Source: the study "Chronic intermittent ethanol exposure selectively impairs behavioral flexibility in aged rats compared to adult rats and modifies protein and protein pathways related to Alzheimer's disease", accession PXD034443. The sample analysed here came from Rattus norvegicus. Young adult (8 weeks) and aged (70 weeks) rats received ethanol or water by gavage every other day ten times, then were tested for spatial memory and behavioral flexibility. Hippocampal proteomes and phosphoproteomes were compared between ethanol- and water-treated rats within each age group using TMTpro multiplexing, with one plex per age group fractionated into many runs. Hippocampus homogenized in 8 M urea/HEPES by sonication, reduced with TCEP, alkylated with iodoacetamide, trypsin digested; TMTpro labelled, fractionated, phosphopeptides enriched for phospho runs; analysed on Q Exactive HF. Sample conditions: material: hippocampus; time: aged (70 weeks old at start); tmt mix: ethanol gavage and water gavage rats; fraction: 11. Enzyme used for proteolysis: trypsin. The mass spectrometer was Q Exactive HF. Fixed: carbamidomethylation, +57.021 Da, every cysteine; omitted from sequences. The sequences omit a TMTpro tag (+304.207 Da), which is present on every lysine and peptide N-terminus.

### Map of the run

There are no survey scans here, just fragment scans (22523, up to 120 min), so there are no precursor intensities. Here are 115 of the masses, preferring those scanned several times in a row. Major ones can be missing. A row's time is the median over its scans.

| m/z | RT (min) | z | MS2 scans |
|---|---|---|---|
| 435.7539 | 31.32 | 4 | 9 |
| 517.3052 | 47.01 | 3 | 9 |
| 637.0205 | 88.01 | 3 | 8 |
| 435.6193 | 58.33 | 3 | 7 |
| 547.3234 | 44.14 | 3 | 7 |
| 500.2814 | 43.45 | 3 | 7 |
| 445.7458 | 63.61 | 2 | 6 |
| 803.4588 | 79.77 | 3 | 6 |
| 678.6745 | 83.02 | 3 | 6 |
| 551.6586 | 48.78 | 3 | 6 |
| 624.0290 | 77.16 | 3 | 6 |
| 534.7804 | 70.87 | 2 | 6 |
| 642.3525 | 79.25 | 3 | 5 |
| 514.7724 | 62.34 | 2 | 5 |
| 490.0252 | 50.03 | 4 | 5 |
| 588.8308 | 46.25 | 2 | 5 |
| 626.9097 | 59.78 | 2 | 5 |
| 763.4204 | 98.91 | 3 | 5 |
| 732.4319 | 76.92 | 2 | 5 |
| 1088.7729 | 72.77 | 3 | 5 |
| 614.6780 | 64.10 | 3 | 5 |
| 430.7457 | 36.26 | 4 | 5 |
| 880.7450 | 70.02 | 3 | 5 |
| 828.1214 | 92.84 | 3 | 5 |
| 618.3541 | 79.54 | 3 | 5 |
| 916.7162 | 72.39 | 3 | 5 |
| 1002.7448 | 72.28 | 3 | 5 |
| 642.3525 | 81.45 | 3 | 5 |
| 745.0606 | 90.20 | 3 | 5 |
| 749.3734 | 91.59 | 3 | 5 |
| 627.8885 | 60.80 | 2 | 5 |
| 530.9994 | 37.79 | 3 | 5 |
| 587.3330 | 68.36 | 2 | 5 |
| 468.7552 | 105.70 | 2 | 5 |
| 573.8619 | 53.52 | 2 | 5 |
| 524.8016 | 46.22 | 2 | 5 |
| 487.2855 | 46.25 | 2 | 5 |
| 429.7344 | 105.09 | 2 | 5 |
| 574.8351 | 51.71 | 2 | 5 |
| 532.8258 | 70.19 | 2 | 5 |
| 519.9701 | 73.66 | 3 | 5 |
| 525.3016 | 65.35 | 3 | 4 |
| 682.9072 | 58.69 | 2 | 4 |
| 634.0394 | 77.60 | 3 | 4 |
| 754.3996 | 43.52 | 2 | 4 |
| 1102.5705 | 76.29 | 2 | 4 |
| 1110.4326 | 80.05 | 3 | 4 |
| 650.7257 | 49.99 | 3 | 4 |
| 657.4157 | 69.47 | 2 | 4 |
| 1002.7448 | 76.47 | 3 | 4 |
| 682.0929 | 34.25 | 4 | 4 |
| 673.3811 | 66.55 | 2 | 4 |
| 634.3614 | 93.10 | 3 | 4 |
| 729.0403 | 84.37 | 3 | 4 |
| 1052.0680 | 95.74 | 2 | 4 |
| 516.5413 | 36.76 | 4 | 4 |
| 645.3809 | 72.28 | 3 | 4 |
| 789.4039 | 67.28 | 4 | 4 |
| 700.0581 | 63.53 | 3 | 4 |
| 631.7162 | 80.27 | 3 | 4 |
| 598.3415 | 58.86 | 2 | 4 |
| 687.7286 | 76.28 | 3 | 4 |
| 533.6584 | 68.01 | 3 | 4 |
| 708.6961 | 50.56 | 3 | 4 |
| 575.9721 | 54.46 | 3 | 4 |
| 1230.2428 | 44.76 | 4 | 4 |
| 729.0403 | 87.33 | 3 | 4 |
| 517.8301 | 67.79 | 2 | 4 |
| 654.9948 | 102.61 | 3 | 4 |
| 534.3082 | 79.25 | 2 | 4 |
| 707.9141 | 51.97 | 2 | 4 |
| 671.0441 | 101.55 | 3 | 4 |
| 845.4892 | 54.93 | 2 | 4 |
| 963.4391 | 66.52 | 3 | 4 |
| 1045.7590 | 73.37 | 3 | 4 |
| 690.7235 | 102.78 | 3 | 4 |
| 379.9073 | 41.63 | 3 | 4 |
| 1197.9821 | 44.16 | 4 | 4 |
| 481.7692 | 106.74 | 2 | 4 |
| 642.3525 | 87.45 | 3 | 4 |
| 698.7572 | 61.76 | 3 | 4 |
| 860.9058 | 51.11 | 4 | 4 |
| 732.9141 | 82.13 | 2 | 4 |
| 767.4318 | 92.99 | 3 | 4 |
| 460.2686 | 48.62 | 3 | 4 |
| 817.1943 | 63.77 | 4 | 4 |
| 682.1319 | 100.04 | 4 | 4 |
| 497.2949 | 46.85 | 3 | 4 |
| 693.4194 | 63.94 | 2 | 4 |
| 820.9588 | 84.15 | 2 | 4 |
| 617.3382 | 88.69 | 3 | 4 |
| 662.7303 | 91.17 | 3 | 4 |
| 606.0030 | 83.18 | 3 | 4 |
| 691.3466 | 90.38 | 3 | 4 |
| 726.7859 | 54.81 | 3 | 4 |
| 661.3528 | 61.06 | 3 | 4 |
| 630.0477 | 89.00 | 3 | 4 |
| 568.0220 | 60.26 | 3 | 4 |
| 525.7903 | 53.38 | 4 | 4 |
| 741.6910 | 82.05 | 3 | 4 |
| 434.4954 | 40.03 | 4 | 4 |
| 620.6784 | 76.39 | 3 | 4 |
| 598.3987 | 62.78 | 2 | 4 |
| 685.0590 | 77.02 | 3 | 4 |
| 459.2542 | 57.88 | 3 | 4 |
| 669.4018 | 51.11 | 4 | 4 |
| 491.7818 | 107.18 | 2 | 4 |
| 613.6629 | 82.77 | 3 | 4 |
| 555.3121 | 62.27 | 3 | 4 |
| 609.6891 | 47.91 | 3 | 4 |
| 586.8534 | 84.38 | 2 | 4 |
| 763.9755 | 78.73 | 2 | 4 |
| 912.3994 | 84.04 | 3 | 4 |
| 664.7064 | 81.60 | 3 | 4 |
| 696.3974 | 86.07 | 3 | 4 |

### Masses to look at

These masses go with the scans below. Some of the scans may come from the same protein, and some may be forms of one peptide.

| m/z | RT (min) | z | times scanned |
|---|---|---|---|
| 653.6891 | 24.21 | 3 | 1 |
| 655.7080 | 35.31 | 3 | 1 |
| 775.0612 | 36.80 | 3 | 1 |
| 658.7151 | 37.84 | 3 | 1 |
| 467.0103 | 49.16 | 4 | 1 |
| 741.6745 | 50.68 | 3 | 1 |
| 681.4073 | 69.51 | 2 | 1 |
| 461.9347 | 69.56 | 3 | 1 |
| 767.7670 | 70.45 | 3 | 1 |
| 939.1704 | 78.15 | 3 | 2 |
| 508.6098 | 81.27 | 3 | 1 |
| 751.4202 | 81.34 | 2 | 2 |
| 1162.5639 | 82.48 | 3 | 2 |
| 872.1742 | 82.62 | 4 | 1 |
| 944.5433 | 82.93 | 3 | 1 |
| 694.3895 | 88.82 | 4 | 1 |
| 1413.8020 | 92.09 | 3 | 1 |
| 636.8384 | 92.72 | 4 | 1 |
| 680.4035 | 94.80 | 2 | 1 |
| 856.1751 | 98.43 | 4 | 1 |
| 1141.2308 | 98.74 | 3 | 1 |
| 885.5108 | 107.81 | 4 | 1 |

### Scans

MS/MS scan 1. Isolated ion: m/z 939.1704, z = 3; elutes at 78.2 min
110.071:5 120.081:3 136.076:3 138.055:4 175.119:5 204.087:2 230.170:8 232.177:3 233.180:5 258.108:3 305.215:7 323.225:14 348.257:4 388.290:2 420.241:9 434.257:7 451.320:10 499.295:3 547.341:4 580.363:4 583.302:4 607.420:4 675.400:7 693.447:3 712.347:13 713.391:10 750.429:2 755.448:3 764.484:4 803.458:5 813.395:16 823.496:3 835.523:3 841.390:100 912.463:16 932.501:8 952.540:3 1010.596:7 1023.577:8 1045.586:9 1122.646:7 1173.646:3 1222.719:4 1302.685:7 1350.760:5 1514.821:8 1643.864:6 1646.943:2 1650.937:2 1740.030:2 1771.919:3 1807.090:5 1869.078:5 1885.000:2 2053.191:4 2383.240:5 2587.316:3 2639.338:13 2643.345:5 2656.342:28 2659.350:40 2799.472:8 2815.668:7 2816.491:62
Proposed sequence: ELQQELQEYEVVAESEKR
Assignment confidence: 99%
Could also be: nothing close
From: Synapse-associated protein 1 (Syap1, A6K2N4)
Peak identities:
imm Y 136.076
y1 175.119
tag ion 305.215
b1 434.257
b2 547.341
y2 607.420
b3 675.400
b4 803.458
y4 823.496
b5 932.501
y5 952.540
y6 1023.577
b6 1045.586
y7 1122.646
b7 1173.646
b8 1302.685
y9 1350.760

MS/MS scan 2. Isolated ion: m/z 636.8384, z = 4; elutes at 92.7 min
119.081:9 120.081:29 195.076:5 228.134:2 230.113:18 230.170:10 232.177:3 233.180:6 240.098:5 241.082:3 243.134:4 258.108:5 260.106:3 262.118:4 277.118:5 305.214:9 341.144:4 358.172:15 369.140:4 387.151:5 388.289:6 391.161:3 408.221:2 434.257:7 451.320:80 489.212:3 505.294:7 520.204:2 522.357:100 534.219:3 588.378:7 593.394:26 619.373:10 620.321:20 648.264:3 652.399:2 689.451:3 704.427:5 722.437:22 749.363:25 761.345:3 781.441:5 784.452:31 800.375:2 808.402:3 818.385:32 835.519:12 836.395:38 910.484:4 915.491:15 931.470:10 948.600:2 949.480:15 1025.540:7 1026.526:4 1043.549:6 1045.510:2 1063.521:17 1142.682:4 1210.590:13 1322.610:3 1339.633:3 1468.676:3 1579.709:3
Proposed sequence: EADESLNFEEQILEAAK
Assignment confidence: 99%
Could also be: nothing close
From: Talin 1 (Tln1, G3V852)
Peak identities:
imm F 120.081
int LN 228.134
int EQ-CO 230.113
int EQ-H2O 240.098
int LE 243.134
int EQ 258.108
int NF 262.118
int FE 277.118
tag ion 305.214
int EEQ-H2O 369.140
int EEQ 387.151
int NFE 391.161
b1 434.257
y1 451.320
b2 505.294
int NFEE 520.204
y2 522.357
int FEEQ 534.219
y3 593.394
b3 620.321
y4-H2O 704.427
y4 722.437
b4 749.363
a5 808.402
b5-H2O 818.385
y5 835.519
b5 836.395
b6-H2O 931.470
y6 948.600
b6 949.480
b7-H2O 1045.510
b7 1063.521
b8 1210.590
b9-NH3 1322.610
b9 1339.633
b10 1468.676
b11-NH3 1579.709

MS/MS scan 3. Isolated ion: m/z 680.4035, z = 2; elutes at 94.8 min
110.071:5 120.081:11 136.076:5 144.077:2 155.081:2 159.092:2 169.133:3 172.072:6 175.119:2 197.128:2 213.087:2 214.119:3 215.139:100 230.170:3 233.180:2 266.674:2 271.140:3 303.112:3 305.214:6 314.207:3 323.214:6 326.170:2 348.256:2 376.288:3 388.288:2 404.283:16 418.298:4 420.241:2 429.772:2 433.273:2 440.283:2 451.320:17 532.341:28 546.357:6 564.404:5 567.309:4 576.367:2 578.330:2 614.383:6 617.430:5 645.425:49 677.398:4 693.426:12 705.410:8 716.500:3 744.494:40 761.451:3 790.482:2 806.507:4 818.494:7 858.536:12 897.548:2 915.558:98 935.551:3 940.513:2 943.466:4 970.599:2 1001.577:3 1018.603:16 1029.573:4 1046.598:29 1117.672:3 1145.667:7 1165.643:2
Proposed sequence: VQLVNGMVPV
Assignment confidence: 99%
Could also be: nothing close
From: receptor protein-tyrosine kinase (Epha5, F1M7W0)
Peak identities:
int NG-CO 144.077
int NG 172.072
y2-H2O 197.128
int VN 214.119
y2 215.139
int VNG 271.140
int NGM 303.112
tag ion 305.214
y3 314.207
a1 376.288
b1 404.283
b2 532.341
a3 617.430
b3 645.425
a4 716.500
b4 744.494
b5 858.536
b6-H2O 897.548
b6 915.558
a7 1018.603
b7-NH3 1029.573
b7 1046.598
a8 1117.672
b8 1145.667

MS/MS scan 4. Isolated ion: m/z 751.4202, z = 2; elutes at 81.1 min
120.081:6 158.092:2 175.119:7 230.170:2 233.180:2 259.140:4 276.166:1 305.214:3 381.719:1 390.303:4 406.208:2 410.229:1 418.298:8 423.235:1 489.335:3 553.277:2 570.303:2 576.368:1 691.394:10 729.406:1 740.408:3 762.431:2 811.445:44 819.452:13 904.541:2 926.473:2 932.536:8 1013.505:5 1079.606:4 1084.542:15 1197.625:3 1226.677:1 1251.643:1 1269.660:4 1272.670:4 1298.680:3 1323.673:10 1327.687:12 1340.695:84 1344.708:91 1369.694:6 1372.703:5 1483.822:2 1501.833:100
Proposed sequence: LASDAGIFFTR
Assignment confidence: 99%
Could also be: nothing close
From: Endophilin-B2 (Sh3glb2, Q5PPJ9)
Peak identities:
imm F 120.081
y1-NH3 158.092
y1 175.119
y2-NH3 259.140
y2 276.166
tag ion 305.214
a1 390.303
y3-NH3 406.208
b1 418.298
y3 423.235
b2 489.335
y4-NH3 553.277
y4 570.303
b3 576.368
b4 691.394
y6 740.408
b5 762.431
y7 811.445
b6 819.452
a7 904.541
y8 926.473
b7 932.536
y9 1013.505
b8 1079.606
y10 1084.542
b9 1226.677
precursor 1501.833

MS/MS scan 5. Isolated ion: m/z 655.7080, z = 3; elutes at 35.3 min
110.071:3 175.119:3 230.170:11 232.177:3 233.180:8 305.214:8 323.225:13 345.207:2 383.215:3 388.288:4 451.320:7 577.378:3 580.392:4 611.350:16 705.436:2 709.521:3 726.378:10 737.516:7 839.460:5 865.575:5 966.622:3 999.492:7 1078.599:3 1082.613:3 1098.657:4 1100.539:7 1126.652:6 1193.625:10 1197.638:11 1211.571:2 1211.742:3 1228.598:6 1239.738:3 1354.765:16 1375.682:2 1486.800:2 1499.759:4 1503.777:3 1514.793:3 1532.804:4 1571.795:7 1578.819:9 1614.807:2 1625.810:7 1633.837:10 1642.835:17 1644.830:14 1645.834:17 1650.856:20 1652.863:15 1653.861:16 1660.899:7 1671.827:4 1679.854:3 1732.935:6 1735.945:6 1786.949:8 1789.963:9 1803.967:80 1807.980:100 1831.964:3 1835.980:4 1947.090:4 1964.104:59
Proposed sequence: KQTCLDCK
Assignment confidence: 99%
Could also be: nothing close
From: E3 ubiquitin-protein ligase rififylin (Rffl, Q8CIN9)
Peak identities:
tag ion 305.214
y1 451.320
y2 611.350
a1 709.521
y3 726.378
b1 737.516
y4 839.460
b2 865.575
b3 966.622
y5 999.492
a4 1098.657
y6 1100.539
b4 1126.652
y7-NH3 1211.571
a5 1211.742
y7 1228.598
b5 1239.738
b6 1354.765
a7 1486.800
b7 1514.793

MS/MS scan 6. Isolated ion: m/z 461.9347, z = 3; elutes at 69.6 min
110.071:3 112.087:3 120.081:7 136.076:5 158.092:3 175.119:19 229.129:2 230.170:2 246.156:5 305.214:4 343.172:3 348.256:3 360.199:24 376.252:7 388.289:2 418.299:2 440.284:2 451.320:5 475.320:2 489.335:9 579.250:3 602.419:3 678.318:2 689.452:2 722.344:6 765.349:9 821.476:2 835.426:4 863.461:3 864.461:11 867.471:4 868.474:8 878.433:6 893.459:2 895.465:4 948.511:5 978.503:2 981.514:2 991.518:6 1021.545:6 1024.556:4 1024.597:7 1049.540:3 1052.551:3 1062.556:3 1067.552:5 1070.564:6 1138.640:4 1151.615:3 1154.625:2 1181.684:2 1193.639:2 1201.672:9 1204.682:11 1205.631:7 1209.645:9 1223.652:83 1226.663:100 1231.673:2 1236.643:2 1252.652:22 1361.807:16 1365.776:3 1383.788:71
Proposed sequence: ALLSVVDNAR plus a sodium ion in place of a proton (+21.982 Da), site not determined
Assignment confidence: 90%
Could also be: nothing close
From: 5'-3' exonuclease PLD3 (Pld3, Q5FVH2)
Peak identities:
imm R-NH3 112.087
y1-NH3 158.092
y1 175.119
y2-NH3 229.129
y2 246.156
tag ion 305.214
y3-NH3 343.172
a1 348.256
y3 360.199
b1 376.252
b2 489.335
y5-NH3 579.250
b3 602.419
y6-NH3 678.318
b4 689.452
y7-NH3 765.349
y8-NH3 878.433
y8 895.465
y9-NH3 991.518
b7 1024.597
b8 1138.640
precursor 1383.788

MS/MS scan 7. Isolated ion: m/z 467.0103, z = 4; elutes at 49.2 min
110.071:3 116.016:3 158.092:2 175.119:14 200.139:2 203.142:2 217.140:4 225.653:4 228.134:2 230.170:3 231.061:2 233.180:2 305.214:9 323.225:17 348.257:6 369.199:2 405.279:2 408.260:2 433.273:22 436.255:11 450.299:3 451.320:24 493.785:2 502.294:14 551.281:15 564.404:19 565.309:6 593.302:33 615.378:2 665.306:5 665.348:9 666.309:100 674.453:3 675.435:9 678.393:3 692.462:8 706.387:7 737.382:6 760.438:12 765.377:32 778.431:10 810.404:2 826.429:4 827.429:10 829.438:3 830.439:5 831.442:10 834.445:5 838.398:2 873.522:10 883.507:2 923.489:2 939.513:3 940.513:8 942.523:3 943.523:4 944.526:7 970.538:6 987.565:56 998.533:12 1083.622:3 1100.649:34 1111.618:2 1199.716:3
Proposed sequence: MDLYLSNCLK
Assignment confidence: 99%
Could also be: nothing close
From: Fibrous sheath-interacting protein 2 like 1 (Fsip2l1, F7EYS3)
Peak identities:
tag ion 305.214
a1 408.260
b1 436.255
y1 451.320
b2 551.281
y2 564.404
y9-H2O(2+) 706.387
b4 827.429
b5 940.513

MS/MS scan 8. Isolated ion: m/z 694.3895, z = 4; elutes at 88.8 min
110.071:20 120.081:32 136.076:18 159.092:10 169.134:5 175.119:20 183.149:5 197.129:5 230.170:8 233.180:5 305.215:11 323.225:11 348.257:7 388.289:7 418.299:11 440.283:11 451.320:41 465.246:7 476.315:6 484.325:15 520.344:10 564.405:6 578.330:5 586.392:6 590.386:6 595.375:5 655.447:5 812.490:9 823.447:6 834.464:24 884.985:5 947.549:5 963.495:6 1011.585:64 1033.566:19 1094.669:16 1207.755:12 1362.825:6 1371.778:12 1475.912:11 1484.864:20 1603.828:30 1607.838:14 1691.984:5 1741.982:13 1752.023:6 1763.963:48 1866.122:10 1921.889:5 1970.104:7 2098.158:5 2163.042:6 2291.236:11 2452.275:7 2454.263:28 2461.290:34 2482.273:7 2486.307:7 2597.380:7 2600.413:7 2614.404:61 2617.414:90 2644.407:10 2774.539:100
Proposed sequence: unknown

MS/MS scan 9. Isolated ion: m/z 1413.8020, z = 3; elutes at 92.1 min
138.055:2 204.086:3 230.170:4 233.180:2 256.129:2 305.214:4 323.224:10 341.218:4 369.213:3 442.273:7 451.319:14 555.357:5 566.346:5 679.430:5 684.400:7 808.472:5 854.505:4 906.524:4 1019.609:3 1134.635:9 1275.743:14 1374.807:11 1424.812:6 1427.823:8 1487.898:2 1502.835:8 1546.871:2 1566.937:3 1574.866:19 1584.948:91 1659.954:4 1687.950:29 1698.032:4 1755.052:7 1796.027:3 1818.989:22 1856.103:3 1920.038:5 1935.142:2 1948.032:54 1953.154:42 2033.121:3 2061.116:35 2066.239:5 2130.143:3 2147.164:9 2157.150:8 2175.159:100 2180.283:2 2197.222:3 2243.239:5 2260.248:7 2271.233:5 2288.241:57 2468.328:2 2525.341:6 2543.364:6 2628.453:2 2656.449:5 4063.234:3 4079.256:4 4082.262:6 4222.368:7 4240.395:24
Proposed sequence: unassigned

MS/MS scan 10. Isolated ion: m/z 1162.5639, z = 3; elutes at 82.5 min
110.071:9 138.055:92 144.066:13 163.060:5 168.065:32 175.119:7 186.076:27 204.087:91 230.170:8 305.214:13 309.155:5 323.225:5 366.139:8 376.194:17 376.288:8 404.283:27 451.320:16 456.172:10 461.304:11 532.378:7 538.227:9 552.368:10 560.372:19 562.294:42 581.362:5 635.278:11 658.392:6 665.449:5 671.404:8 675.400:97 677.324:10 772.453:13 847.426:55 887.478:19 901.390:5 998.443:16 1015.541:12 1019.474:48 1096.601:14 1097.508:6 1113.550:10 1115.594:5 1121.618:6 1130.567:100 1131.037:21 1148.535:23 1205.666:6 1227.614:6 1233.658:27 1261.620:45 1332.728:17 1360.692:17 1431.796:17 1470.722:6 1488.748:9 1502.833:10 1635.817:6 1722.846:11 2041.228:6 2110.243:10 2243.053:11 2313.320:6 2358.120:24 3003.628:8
Proposed sequence: VGVDPDQDPPPNNDSFQVLQGDGLDSVGGSR
Assignment confidence: 99%
Could also be: nothing close
From: Sodium/hydrogen exchanger (Slc9a7, A0ABK0LXD6)
Peak identities:
y1 175.119
tag ion 305.214
int PPN 309.155
y4 376.194
a1 376.288
b1 404.283
int DPDQ 456.172
b2 461.304
a3 532.378
int PPNND 538.227
b3 560.372
y6 562.294
int PPPNND 635.278
b4 675.400
y7 677.324
b5 772.453
y9 847.426
b6 887.478
b7 1015.541
y11 1019.474
b8 1130.567
b9 1227.614
y15-NH3 1470.722

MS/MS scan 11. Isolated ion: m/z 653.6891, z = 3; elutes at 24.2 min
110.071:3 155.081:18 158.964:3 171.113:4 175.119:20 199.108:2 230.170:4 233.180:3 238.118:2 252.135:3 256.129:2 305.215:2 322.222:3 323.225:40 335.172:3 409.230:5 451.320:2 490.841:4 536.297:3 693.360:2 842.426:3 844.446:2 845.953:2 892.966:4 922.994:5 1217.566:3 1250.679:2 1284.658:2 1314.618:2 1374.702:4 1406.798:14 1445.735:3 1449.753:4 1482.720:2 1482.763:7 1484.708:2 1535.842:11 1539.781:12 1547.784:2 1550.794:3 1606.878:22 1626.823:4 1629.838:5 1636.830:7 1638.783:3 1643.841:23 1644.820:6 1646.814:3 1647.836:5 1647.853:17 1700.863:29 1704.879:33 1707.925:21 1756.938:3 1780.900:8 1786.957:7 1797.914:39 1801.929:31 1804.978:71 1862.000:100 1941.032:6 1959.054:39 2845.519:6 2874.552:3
Proposed sequence: no reliable match

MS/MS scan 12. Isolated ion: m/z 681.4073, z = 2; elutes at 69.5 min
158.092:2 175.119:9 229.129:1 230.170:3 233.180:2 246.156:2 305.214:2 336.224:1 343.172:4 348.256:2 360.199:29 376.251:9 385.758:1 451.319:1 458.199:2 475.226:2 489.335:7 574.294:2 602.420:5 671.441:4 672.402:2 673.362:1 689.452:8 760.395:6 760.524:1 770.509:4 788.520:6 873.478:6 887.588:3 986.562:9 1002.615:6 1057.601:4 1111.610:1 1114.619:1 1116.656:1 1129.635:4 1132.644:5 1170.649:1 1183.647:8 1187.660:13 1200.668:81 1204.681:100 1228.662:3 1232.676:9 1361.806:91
Relative to scan 6, the neutral mass is about 21.98 Da lighter. Recurring here: scan 6's b1, b2, b3, b4, y1, y2 and y3. Shifted by that mass: scan 6's b7 to 1002.615, b8 to 1116.656, y8 to 873.478.
Proposed sequence: ALLSVVDNAR
Assignment confidence: 99%
Could also be: nothing close
From: 5'-3' exonuclease PLD3 (Pld3, Q5FVH2)
Peak identities:
y1-NH3 158.092
y1 175.119
y2-NH3 229.129
y2 246.156
tag ion 305.214
y3-NH3 343.172
a1 348.256
y3 360.199
b1 376.251
y4-NH3 458.199
y4 475.226
b2 489.335
y5 574.294
b3 602.420
b4-H2O 671.441
precursor-H2O(2+) 672.402
y6 673.362
b4 689.452
y7 760.395
a5 760.524
b5-H2O 770.509
b5 788.520
y8 873.478
b6 887.588
y9 986.562
b7 1002.615
b8 1116.656
precursor 1361.806

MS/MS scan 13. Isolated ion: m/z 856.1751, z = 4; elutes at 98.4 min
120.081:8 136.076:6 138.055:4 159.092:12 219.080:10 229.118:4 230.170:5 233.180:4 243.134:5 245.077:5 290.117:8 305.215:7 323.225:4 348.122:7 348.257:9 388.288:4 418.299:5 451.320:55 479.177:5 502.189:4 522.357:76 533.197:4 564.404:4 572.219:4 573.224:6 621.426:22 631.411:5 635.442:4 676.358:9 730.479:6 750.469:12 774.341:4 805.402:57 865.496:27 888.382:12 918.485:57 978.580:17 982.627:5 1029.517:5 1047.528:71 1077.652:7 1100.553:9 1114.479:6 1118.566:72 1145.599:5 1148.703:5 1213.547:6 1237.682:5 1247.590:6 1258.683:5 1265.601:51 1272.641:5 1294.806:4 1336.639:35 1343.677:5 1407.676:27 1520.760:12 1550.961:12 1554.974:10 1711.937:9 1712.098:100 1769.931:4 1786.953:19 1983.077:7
Proposed sequence: QNEEIEAM(+15.99)AAIYGEEWCVIDEVAK
Assignment confidence: 99%
Could also be: nothing close
From: Protein IMPACT (Impact, Q5GFD9)
Peak identities:
imm Y 136.076
imm W 159.092
int AM(+15.99) 219.080
int ID 229.118
int EI 243.134
int DE 245.077
int AM(+15.99)A 290.117
tag ion 305.215
int EAM(+15.99) 348.122
y1 451.320
int YGEE 479.177
y2 522.357
y3 621.426
b3 676.358
y4 750.469
b4 805.402
y5 865.496
b5 918.485
y6 978.580
b6-H2O 1029.517
b6 1047.528
y7 1077.652
b7-H2O 1100.553
b7 1118.566
y8 1237.682
b8-H2O 1247.590
b8 1265.601
b9-CH4SO 1272.641
b9 1336.639
b10-CH4SO 1343.677
b10 1407.676
b11 1520.760

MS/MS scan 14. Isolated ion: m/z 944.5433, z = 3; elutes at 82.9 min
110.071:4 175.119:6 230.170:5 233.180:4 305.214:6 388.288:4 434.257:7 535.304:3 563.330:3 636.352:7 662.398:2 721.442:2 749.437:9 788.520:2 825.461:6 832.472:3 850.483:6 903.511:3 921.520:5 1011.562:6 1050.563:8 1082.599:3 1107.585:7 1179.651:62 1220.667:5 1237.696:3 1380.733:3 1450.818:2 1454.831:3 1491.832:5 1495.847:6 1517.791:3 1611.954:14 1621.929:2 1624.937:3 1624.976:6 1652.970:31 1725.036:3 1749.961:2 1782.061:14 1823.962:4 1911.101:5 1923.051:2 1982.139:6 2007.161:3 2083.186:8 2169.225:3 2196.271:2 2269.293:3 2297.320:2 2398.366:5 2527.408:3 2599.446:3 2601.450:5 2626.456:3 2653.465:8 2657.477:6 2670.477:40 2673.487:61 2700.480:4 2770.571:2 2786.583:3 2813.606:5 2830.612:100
Proposed sequence: ETTITAEGLKPASVYVFQIR
Assignment confidence: 99%
Could also be: nothing close
From: receptor protein-tyrosine kinase (Epha5, F1M7W0)
Peak identities:
y1 175.119
tag ion 305.214
b1 434.257
b2 535.304
y4 563.330
b3 636.352
y5 662.398
a4 721.442
b4 749.437
y6 825.461
b5-H2O 832.472
b5 850.483
b6-H2O 903.511
b6 921.520
y8 1011.562
b7 1050.563
y9 1082.599
b8 1107.585
y10 1179.651
b9 1220.667
y11 1611.954
a10 1624.976
b10 1652.970
y12 1725.036
y13 1782.061
y14 1911.101
y15 1982.139
b14 2007.161
y16 2083.186
y17 2196.271
b16 2269.293
y18 2297.320
y19 2398.366
b18-NH3 2527.408

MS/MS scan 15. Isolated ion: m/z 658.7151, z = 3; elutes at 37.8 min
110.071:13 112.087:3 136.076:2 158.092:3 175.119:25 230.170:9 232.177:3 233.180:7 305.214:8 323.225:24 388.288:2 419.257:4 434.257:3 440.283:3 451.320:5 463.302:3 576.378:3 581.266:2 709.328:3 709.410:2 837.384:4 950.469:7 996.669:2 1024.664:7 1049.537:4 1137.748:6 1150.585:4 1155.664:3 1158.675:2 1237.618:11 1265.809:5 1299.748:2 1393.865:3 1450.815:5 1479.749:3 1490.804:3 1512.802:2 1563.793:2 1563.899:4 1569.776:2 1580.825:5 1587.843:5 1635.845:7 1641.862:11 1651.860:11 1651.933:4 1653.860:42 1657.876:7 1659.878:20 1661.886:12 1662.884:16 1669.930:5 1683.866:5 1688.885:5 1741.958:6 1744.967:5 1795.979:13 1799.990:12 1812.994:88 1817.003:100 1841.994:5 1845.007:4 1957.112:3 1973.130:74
Proposed sequence: KSTVLQQQYN(+0.98)R
Assignment confidence: 85%
Could also be: nothing close
From: Talin 1 (Tln1, G3V852)
Peak identities:
imm R-NH3 112.087
imm Y 136.076
y1-NH3 158.092
y1 175.119
tag ion 305.214
b3(2+) 463.302
y4 581.266
y5 709.328
y6 837.384
y7 950.469
a4 996.669
b4 1024.664
y8 1049.537
b5 1137.748
y9 1150.585
y10 1237.618
b6 1265.809
b7 1393.865

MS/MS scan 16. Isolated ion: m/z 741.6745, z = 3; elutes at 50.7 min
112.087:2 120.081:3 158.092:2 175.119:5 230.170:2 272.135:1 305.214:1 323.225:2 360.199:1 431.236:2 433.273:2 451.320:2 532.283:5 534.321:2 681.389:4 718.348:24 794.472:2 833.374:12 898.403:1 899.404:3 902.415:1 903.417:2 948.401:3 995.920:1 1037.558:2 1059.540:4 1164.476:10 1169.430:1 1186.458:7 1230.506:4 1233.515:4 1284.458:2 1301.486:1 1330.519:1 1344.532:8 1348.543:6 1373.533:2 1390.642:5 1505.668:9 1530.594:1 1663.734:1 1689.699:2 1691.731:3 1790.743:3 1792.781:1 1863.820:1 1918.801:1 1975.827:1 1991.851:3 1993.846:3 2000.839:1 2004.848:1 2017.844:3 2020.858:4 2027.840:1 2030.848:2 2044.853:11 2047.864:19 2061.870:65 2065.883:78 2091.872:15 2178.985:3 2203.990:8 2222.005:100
Proposed sequence: QTFLQDSEDDGETAAGGR and a sodium ion in place of a proton (+21.982 Da), position not fixed by the fragments
Assignment confidence: 90%
Could also be: nothing close
From: Protein IMPACT (Impact, Q5GFD9)
Peak identities:
imm R-NH3 112.087
imm F 120.081
y1-NH3 158.092
y1 175.119
y3-NH3 272.135
tag ion 305.214
y4 360.199
y5 431.236
b1 433.273
y6 532.283
b2 534.321
b3 681.389
y8 718.348
b4 794.472
y9 833.374
y10 948.401
b6 1059.540
y12 1164.476
y13-NH3 1284.458
y13 1301.486
b9 1390.642
b10 1505.668
a12 1663.734
y16 1689.699
b12 1691.731
y17 1790.743
b13 1792.781
b14 1863.820

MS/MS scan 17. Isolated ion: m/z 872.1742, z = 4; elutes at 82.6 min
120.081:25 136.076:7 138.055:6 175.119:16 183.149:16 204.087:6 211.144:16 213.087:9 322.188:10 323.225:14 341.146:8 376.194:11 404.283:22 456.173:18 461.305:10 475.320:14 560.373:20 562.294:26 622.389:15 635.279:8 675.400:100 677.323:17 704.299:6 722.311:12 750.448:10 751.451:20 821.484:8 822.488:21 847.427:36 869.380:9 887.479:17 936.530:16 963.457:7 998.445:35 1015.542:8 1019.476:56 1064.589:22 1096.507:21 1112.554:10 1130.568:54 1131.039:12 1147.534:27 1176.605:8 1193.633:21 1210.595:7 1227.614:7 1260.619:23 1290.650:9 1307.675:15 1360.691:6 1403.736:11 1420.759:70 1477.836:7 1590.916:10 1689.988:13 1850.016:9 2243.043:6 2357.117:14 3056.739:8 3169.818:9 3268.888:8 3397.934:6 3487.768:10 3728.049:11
Same neutral mass as scan 10, in a different charge state and at about the same time. The peaks in common include scan 10's b8, b9, y1, y4, y6, y7, y9 and y11.
Proposed sequence: VGVDPDQDPPPNNDSFQVLQGDGLDSVGGSR
Assignment confidence: 99%
Could also be: nothing close
From: Sodium/hydrogen exchanger (Slc9a7, A0ABK0LXD6)
Peak identities:
imm F 120.081
y1 175.119
int DP 213.087
int PDQ 341.146
y4 376.194
b1 404.283
int DPDQ 456.173
b2 461.305
b3 560.373
y6 562.294
int PPPNND 635.279
b4 675.400
y7 677.323
y9 847.427
b6 887.479
b7 1015.542
y11 1019.476
b8-H2O 1112.554
b8 1130.568
y12 1147.534
b9-NH3 1210.595
b9 1227.614
y13 1260.619

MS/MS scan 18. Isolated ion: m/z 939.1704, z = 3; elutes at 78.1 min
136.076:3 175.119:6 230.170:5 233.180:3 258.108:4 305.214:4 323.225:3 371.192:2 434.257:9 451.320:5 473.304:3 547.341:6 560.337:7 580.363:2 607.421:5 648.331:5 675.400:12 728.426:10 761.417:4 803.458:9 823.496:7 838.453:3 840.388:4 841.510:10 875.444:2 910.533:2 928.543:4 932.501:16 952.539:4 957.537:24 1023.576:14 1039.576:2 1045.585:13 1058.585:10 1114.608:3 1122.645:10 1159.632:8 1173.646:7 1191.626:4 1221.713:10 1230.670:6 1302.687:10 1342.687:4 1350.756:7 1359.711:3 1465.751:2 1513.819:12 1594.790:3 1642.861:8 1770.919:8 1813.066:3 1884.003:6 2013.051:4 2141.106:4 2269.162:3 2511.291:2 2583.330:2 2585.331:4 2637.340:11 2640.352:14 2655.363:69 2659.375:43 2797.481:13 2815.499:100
The same precursor as scan 1 and at about the same time. Recurring here: that scan's b8, y1, y2, y4, y5, y6, y7 and y9.
Proposed sequence: ELQQELQEYEVVAESEKR
Assignment confidence: 99%
Could also be: nothing close
From: Synapse-associated protein 1 (Syap1, A6K2N4)
Peak identities:
imm Y 136.076
y1 175.119
tag ion 305.214
int QEL 371.192
b1 434.257
b2 547.341
y2 607.421
b3 675.400
b4 803.458
y4 823.496
b5 932.501
y5 952.539
y6 1023.576
b6 1045.585
y7 1122.645
b7 1173.646
y17(2+) 1191.626
y8 1221.713
b8 1302.687
y9 1350.756
b9 1465.751
y10 1513.819
b10 1594.790
y11 1642.861
y12 1770.919
y13 1884.003
y14 2013.051
y15 2141.106
y16 2269.162
precursor 2815.499

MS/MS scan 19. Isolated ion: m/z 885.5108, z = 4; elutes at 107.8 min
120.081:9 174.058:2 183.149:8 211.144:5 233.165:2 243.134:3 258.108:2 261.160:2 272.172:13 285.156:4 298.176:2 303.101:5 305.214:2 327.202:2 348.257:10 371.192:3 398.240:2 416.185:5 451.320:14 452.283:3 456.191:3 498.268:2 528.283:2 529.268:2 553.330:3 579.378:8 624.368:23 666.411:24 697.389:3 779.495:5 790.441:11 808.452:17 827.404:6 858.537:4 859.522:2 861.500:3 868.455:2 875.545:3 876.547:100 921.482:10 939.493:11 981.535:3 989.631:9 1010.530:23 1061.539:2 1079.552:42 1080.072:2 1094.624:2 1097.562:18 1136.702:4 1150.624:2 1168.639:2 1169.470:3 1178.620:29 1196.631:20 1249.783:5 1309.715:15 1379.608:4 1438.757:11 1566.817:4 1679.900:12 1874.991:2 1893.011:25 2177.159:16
Proposed sequence: FTAPSMASVLEQLNVINGILFIPLSQK
Assignment confidence: 99%
Could also be: nothing close
From: Clustered mitochondria protein homolog (Cluh, A0A0U1RRV5)
Peak identities:
imm F 120.081
int IP-CO 183.149
int IP 211.144
int LF-CO 233.165
int LE 243.134
int EQ 258.108
int LF 261.160
int ING 285.156
int PLS 298.176
tag ion 305.214
int LNV 327.202
int LEQ 371.192
int INGI 398.240
y1 451.320
b1 452.283
b2 553.330
y2 579.378
b3 624.368
y3 666.411
y4 779.495
b5-H2O 790.441
b5 808.452
y5-H2O 858.537
y5-NH3 859.522
y5 876.547
b6-H2O 921.482
b6 939.493
y6 989.631
b7 1010.530
b8-H2O 1079.552
b8 1097.562
y7 1136.702
a9 1168.639
b9-H2O 1178.620
b9 1196.631
y8 1249.783
b10 1309.715
b11 1438.757
b12 1566.817
b13 1679.900
b15-H2O 1874.991
b15 1893.011
b18 2177.159

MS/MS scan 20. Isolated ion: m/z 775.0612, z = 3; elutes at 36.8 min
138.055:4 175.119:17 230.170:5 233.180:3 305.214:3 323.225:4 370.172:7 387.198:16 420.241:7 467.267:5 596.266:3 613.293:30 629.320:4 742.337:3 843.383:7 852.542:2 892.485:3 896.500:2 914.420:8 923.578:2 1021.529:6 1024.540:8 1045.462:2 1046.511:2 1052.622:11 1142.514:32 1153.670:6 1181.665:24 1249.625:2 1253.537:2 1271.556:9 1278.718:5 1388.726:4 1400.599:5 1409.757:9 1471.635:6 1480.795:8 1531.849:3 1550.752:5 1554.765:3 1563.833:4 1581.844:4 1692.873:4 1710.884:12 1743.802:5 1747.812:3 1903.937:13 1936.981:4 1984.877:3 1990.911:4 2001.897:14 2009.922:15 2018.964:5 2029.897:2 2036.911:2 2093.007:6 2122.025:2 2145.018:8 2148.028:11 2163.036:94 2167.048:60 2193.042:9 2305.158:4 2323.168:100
Proposed sequence: DKAEEPMATEPEPDR
Assignment confidence: 99%
Could also be: nothing close
From: Clustered mitochondria protein homolog (Cluh, A0A0U1RRV5)
Peak identities:
y1 175.119
tag ion 305.214
y3-NH3 370.172
y3 387.198
b1 420.241
y5-NH3 596.266
y5 613.293
y6 742.337
y7 843.383
b2 852.542
y8 914.420
b3 923.578
y9 1045.462
b4 1052.622
y10 1142.514
a5 1153.670
b5 1181.665
y11-H2O 1253.537
y11 1271.556
b6 1278.718
y12 1400.599
b7 1409.757
y13 1471.635
b8 1480.795
b9-H2O 1563.833
b9 1581.844
b10-H2O 1692.873
b10 1710.884
y14 1903.937
b12 1936.981
precursor 2323.168

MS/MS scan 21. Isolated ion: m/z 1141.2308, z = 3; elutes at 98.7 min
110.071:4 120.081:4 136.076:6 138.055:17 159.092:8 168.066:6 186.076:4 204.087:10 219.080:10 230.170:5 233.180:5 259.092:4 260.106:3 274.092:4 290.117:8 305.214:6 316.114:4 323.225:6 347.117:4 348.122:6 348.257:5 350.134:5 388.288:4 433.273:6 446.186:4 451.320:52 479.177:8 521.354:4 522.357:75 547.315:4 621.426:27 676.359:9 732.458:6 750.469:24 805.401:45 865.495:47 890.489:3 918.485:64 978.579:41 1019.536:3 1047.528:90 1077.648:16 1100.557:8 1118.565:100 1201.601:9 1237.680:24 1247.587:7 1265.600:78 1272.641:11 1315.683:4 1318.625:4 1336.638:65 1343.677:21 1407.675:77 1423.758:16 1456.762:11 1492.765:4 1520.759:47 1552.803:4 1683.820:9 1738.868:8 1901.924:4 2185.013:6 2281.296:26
The same neutral mass as scan 13, in a different charge state and at about the same time. Recurring here: that scan's y1, y2, y3, y4, y5, y6, y7 and y8.
Proposed sequence: QNEEIEAM(+15.99)AAIYGEEWCVIDEVAK
Assignment confidence: 99%
Could also be: nothing close
From: Protein IMPACT (Impact, Q5GFD9)
Peak identities:
imm Y 136.076
imm W 159.092
int AM(+15.99) 219.080
int EE 259.092
int CV 260.106
int AM(+15.99)A 290.117
tag ion 305.214
int GEE 316.114
int WC 347.117
int EAM(+15.99) 348.122
int YGE 350.134
b1 433.273
int WCV 446.186
y1 451.320
int YGEE 479.177
y2 522.357
b2 547.315
y3 621.426
b3 676.359
y4-H2O 732.458
y4 750.469
b4 805.401
y5 865.495
a5 890.489
b5 918.485
y6 978.579
a6 1019.536
b6 1047.528
y7 1077.648
b7-H2O 1100.557
b7 1118.565
b8-CH4SO 1201.601
y8 1237.680
b8-H2O 1247.587
b8 1265.600
b9-CH4SO 1272.641
b9-H2O 1318.625
b9 1336.638
b10-CH4SO 1343.677
b10 1407.675
y9 1423.758
b11-CH4SO 1456.762
a11 1492.765
b11 1520.759
y10 1552.803
b12 1683.820
y12 1738.868
y13 1901.924
b16 2185.013

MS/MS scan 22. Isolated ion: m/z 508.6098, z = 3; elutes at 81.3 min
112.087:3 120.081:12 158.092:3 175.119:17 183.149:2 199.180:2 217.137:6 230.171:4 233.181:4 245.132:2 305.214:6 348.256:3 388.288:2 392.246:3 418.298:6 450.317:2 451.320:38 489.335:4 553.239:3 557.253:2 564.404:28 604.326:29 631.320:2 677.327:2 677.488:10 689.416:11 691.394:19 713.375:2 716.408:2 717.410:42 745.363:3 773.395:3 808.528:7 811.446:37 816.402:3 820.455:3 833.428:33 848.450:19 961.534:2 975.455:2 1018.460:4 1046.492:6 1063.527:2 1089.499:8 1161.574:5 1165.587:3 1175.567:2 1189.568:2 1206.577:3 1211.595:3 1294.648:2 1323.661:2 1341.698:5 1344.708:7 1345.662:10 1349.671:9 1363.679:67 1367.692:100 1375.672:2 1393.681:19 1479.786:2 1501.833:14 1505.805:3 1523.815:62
Proposed sequence: LASDAGIFFTR with a sodium ion in place of a proton (+21.982 Da) (unlocalised)
Assignment confidence: 25%
Could also be: nothing close
From: Endophilin-B2 (Sh3glb2, Q5PPJ9), if the peptide is right
Peak identities:
imm R-NH3 112.087
imm F 120.081
y1-NH3 158.092
y1 175.119
tag ion 305.214
b1 418.298
b2 489.335
b4 713.375
y7 811.446
y9-NH3 1018.460
y10-NH3 1089.499
precursor 1523.815

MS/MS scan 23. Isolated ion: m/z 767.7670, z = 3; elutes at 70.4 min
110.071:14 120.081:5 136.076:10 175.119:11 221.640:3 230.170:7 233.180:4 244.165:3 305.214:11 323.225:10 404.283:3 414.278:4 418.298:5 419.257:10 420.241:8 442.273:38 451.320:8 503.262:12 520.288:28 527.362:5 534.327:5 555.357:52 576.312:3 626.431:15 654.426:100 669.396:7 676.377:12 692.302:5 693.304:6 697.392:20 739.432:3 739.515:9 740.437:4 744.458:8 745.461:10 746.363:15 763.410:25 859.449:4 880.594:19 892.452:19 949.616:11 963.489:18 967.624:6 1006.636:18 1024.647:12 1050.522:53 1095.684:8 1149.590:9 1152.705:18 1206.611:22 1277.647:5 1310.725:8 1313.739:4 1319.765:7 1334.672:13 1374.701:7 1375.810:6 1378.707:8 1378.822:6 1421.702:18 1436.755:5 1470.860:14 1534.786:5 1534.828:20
Proposed sequence: HIVIISGAGVSAESGVPTFR
Assignment confidence: 99%
Could also be: nothing close
From: NAD-dependent protein deacylase sirtuin-5, mitochondrial (Sirt5, Q68FX9)
Peak identities:
imm H 110.071
imm F 120.081
y1 175.119
b1(2+) 221.640
tag ion 305.214
a1 414.278
b1 442.273
y4-NH3 503.262
y4 520.288
a2 527.362
b2 555.357
a3 626.431
b3 654.426
y6 676.377
y7 763.410
b5 880.594
y8 892.452
b6-H2O 949.616
y9 963.489
b6 967.624
b7-H2O 1006.636
b7 1024.647
y10 1050.522
b8 1095.684
y11 1149.590
b9 1152.705
y12 1206.611
y13 1277.647
y14 1334.672
y15 1421.702
y16 1534.786

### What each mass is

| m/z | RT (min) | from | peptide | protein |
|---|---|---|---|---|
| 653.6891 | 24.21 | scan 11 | unlabelled | - |
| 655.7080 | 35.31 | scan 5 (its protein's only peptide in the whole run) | KQTCLDCK | Rffl (rests on one peptide) |
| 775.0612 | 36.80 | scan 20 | DKAEEPMATEPEPDR | Cluh |
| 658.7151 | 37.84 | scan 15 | KSTVLQQQYN(+0.98)R | Tln1 |
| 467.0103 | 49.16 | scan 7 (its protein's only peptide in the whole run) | MDLYLSNCLK | Fsip2l1 (rests on one peptide) |
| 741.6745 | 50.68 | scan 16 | QTFLQDSEDDGETAAGGR with a sodium ion in place of a proton (+21.982 Da) (unlocalised) | Impact |
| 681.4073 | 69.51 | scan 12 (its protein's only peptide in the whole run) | ALLSVVDNAR | Pld3 (rests on one peptide) |
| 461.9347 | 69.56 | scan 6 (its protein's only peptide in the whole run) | ALLSVVDNAR with a sodium ion in place of a proton (+21.982 Da) (unlocalised) | Pld3 (rests on one peptide) |
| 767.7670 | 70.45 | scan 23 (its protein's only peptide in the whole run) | HIVIISGAGVSAESGVPTFR | Sirt5 (rests on one peptide) |
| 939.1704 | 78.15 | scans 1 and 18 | ELQQELQEYEVVAESEKR | Syap1 |
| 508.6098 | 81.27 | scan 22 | LASDAGIFFTR + a sodium ion in place of a proton (+21.982 Da) (site open) (only a guess) | Sh3glb2, if the peptide is right |
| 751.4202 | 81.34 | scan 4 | LASDAGIFFTR | Sh3glb2 |
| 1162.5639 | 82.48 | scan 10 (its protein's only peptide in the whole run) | VGVDPDQDPPPNNDSFQVLQGDGLDSVGGSR | Slc9a7 (rests on one peptide) |
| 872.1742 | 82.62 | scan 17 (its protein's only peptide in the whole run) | VGVDPDQDPPPNNDSFQVLQGDGLDSVGGSR | Slc9a7 (rests on one peptide) |
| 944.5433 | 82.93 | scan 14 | ETTITAEGLKPASVYVFQIR | Epha5 |
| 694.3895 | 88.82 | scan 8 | unlabelled | - |
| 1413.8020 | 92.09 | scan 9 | unlabelled | - |
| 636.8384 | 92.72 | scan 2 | EADESLNFEEQILEAAK | Tln1 |
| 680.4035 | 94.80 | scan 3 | VQLVNGMVPV | Epha5 |
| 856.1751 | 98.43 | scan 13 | QNEEIEAM(+15.99)AAIYGEEWCVIDEVAK | Impact |
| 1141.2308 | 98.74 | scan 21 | QNEEIEAM(+15.99)AAIYGEEWCVIDEVAK | Impact |
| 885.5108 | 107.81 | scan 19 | FTAPSMASVLEQLNVINGILFIPLSQK | Cluh |

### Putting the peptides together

- Scans 2 and 15: 2 peptides of Talin 1 (Tln1, G3V852). These scans cover residues 477-487 and 2383-2399 of its 2590 residues.
- Scans 3 and 14: 2 peptides of receptor protein-tyrosine kinase (Epha5, F1M7W0). These scans cover residues 524-543 and 1031-1040 of its 1040 residues.
- Scans 13, 16 and 21: 2 peptides of Protein IMPACT (Impact, Q5GFD9). These scans cover residues 12-35 and 228-245 of its 317 residues.
- Scans 19 and 20: 2 peptides of Clustered mitochondria protein homolog (Cluh, A0A0U1RRV5). These scans cover residues 1265-1291 and 1314-1328 of its 1349 residues.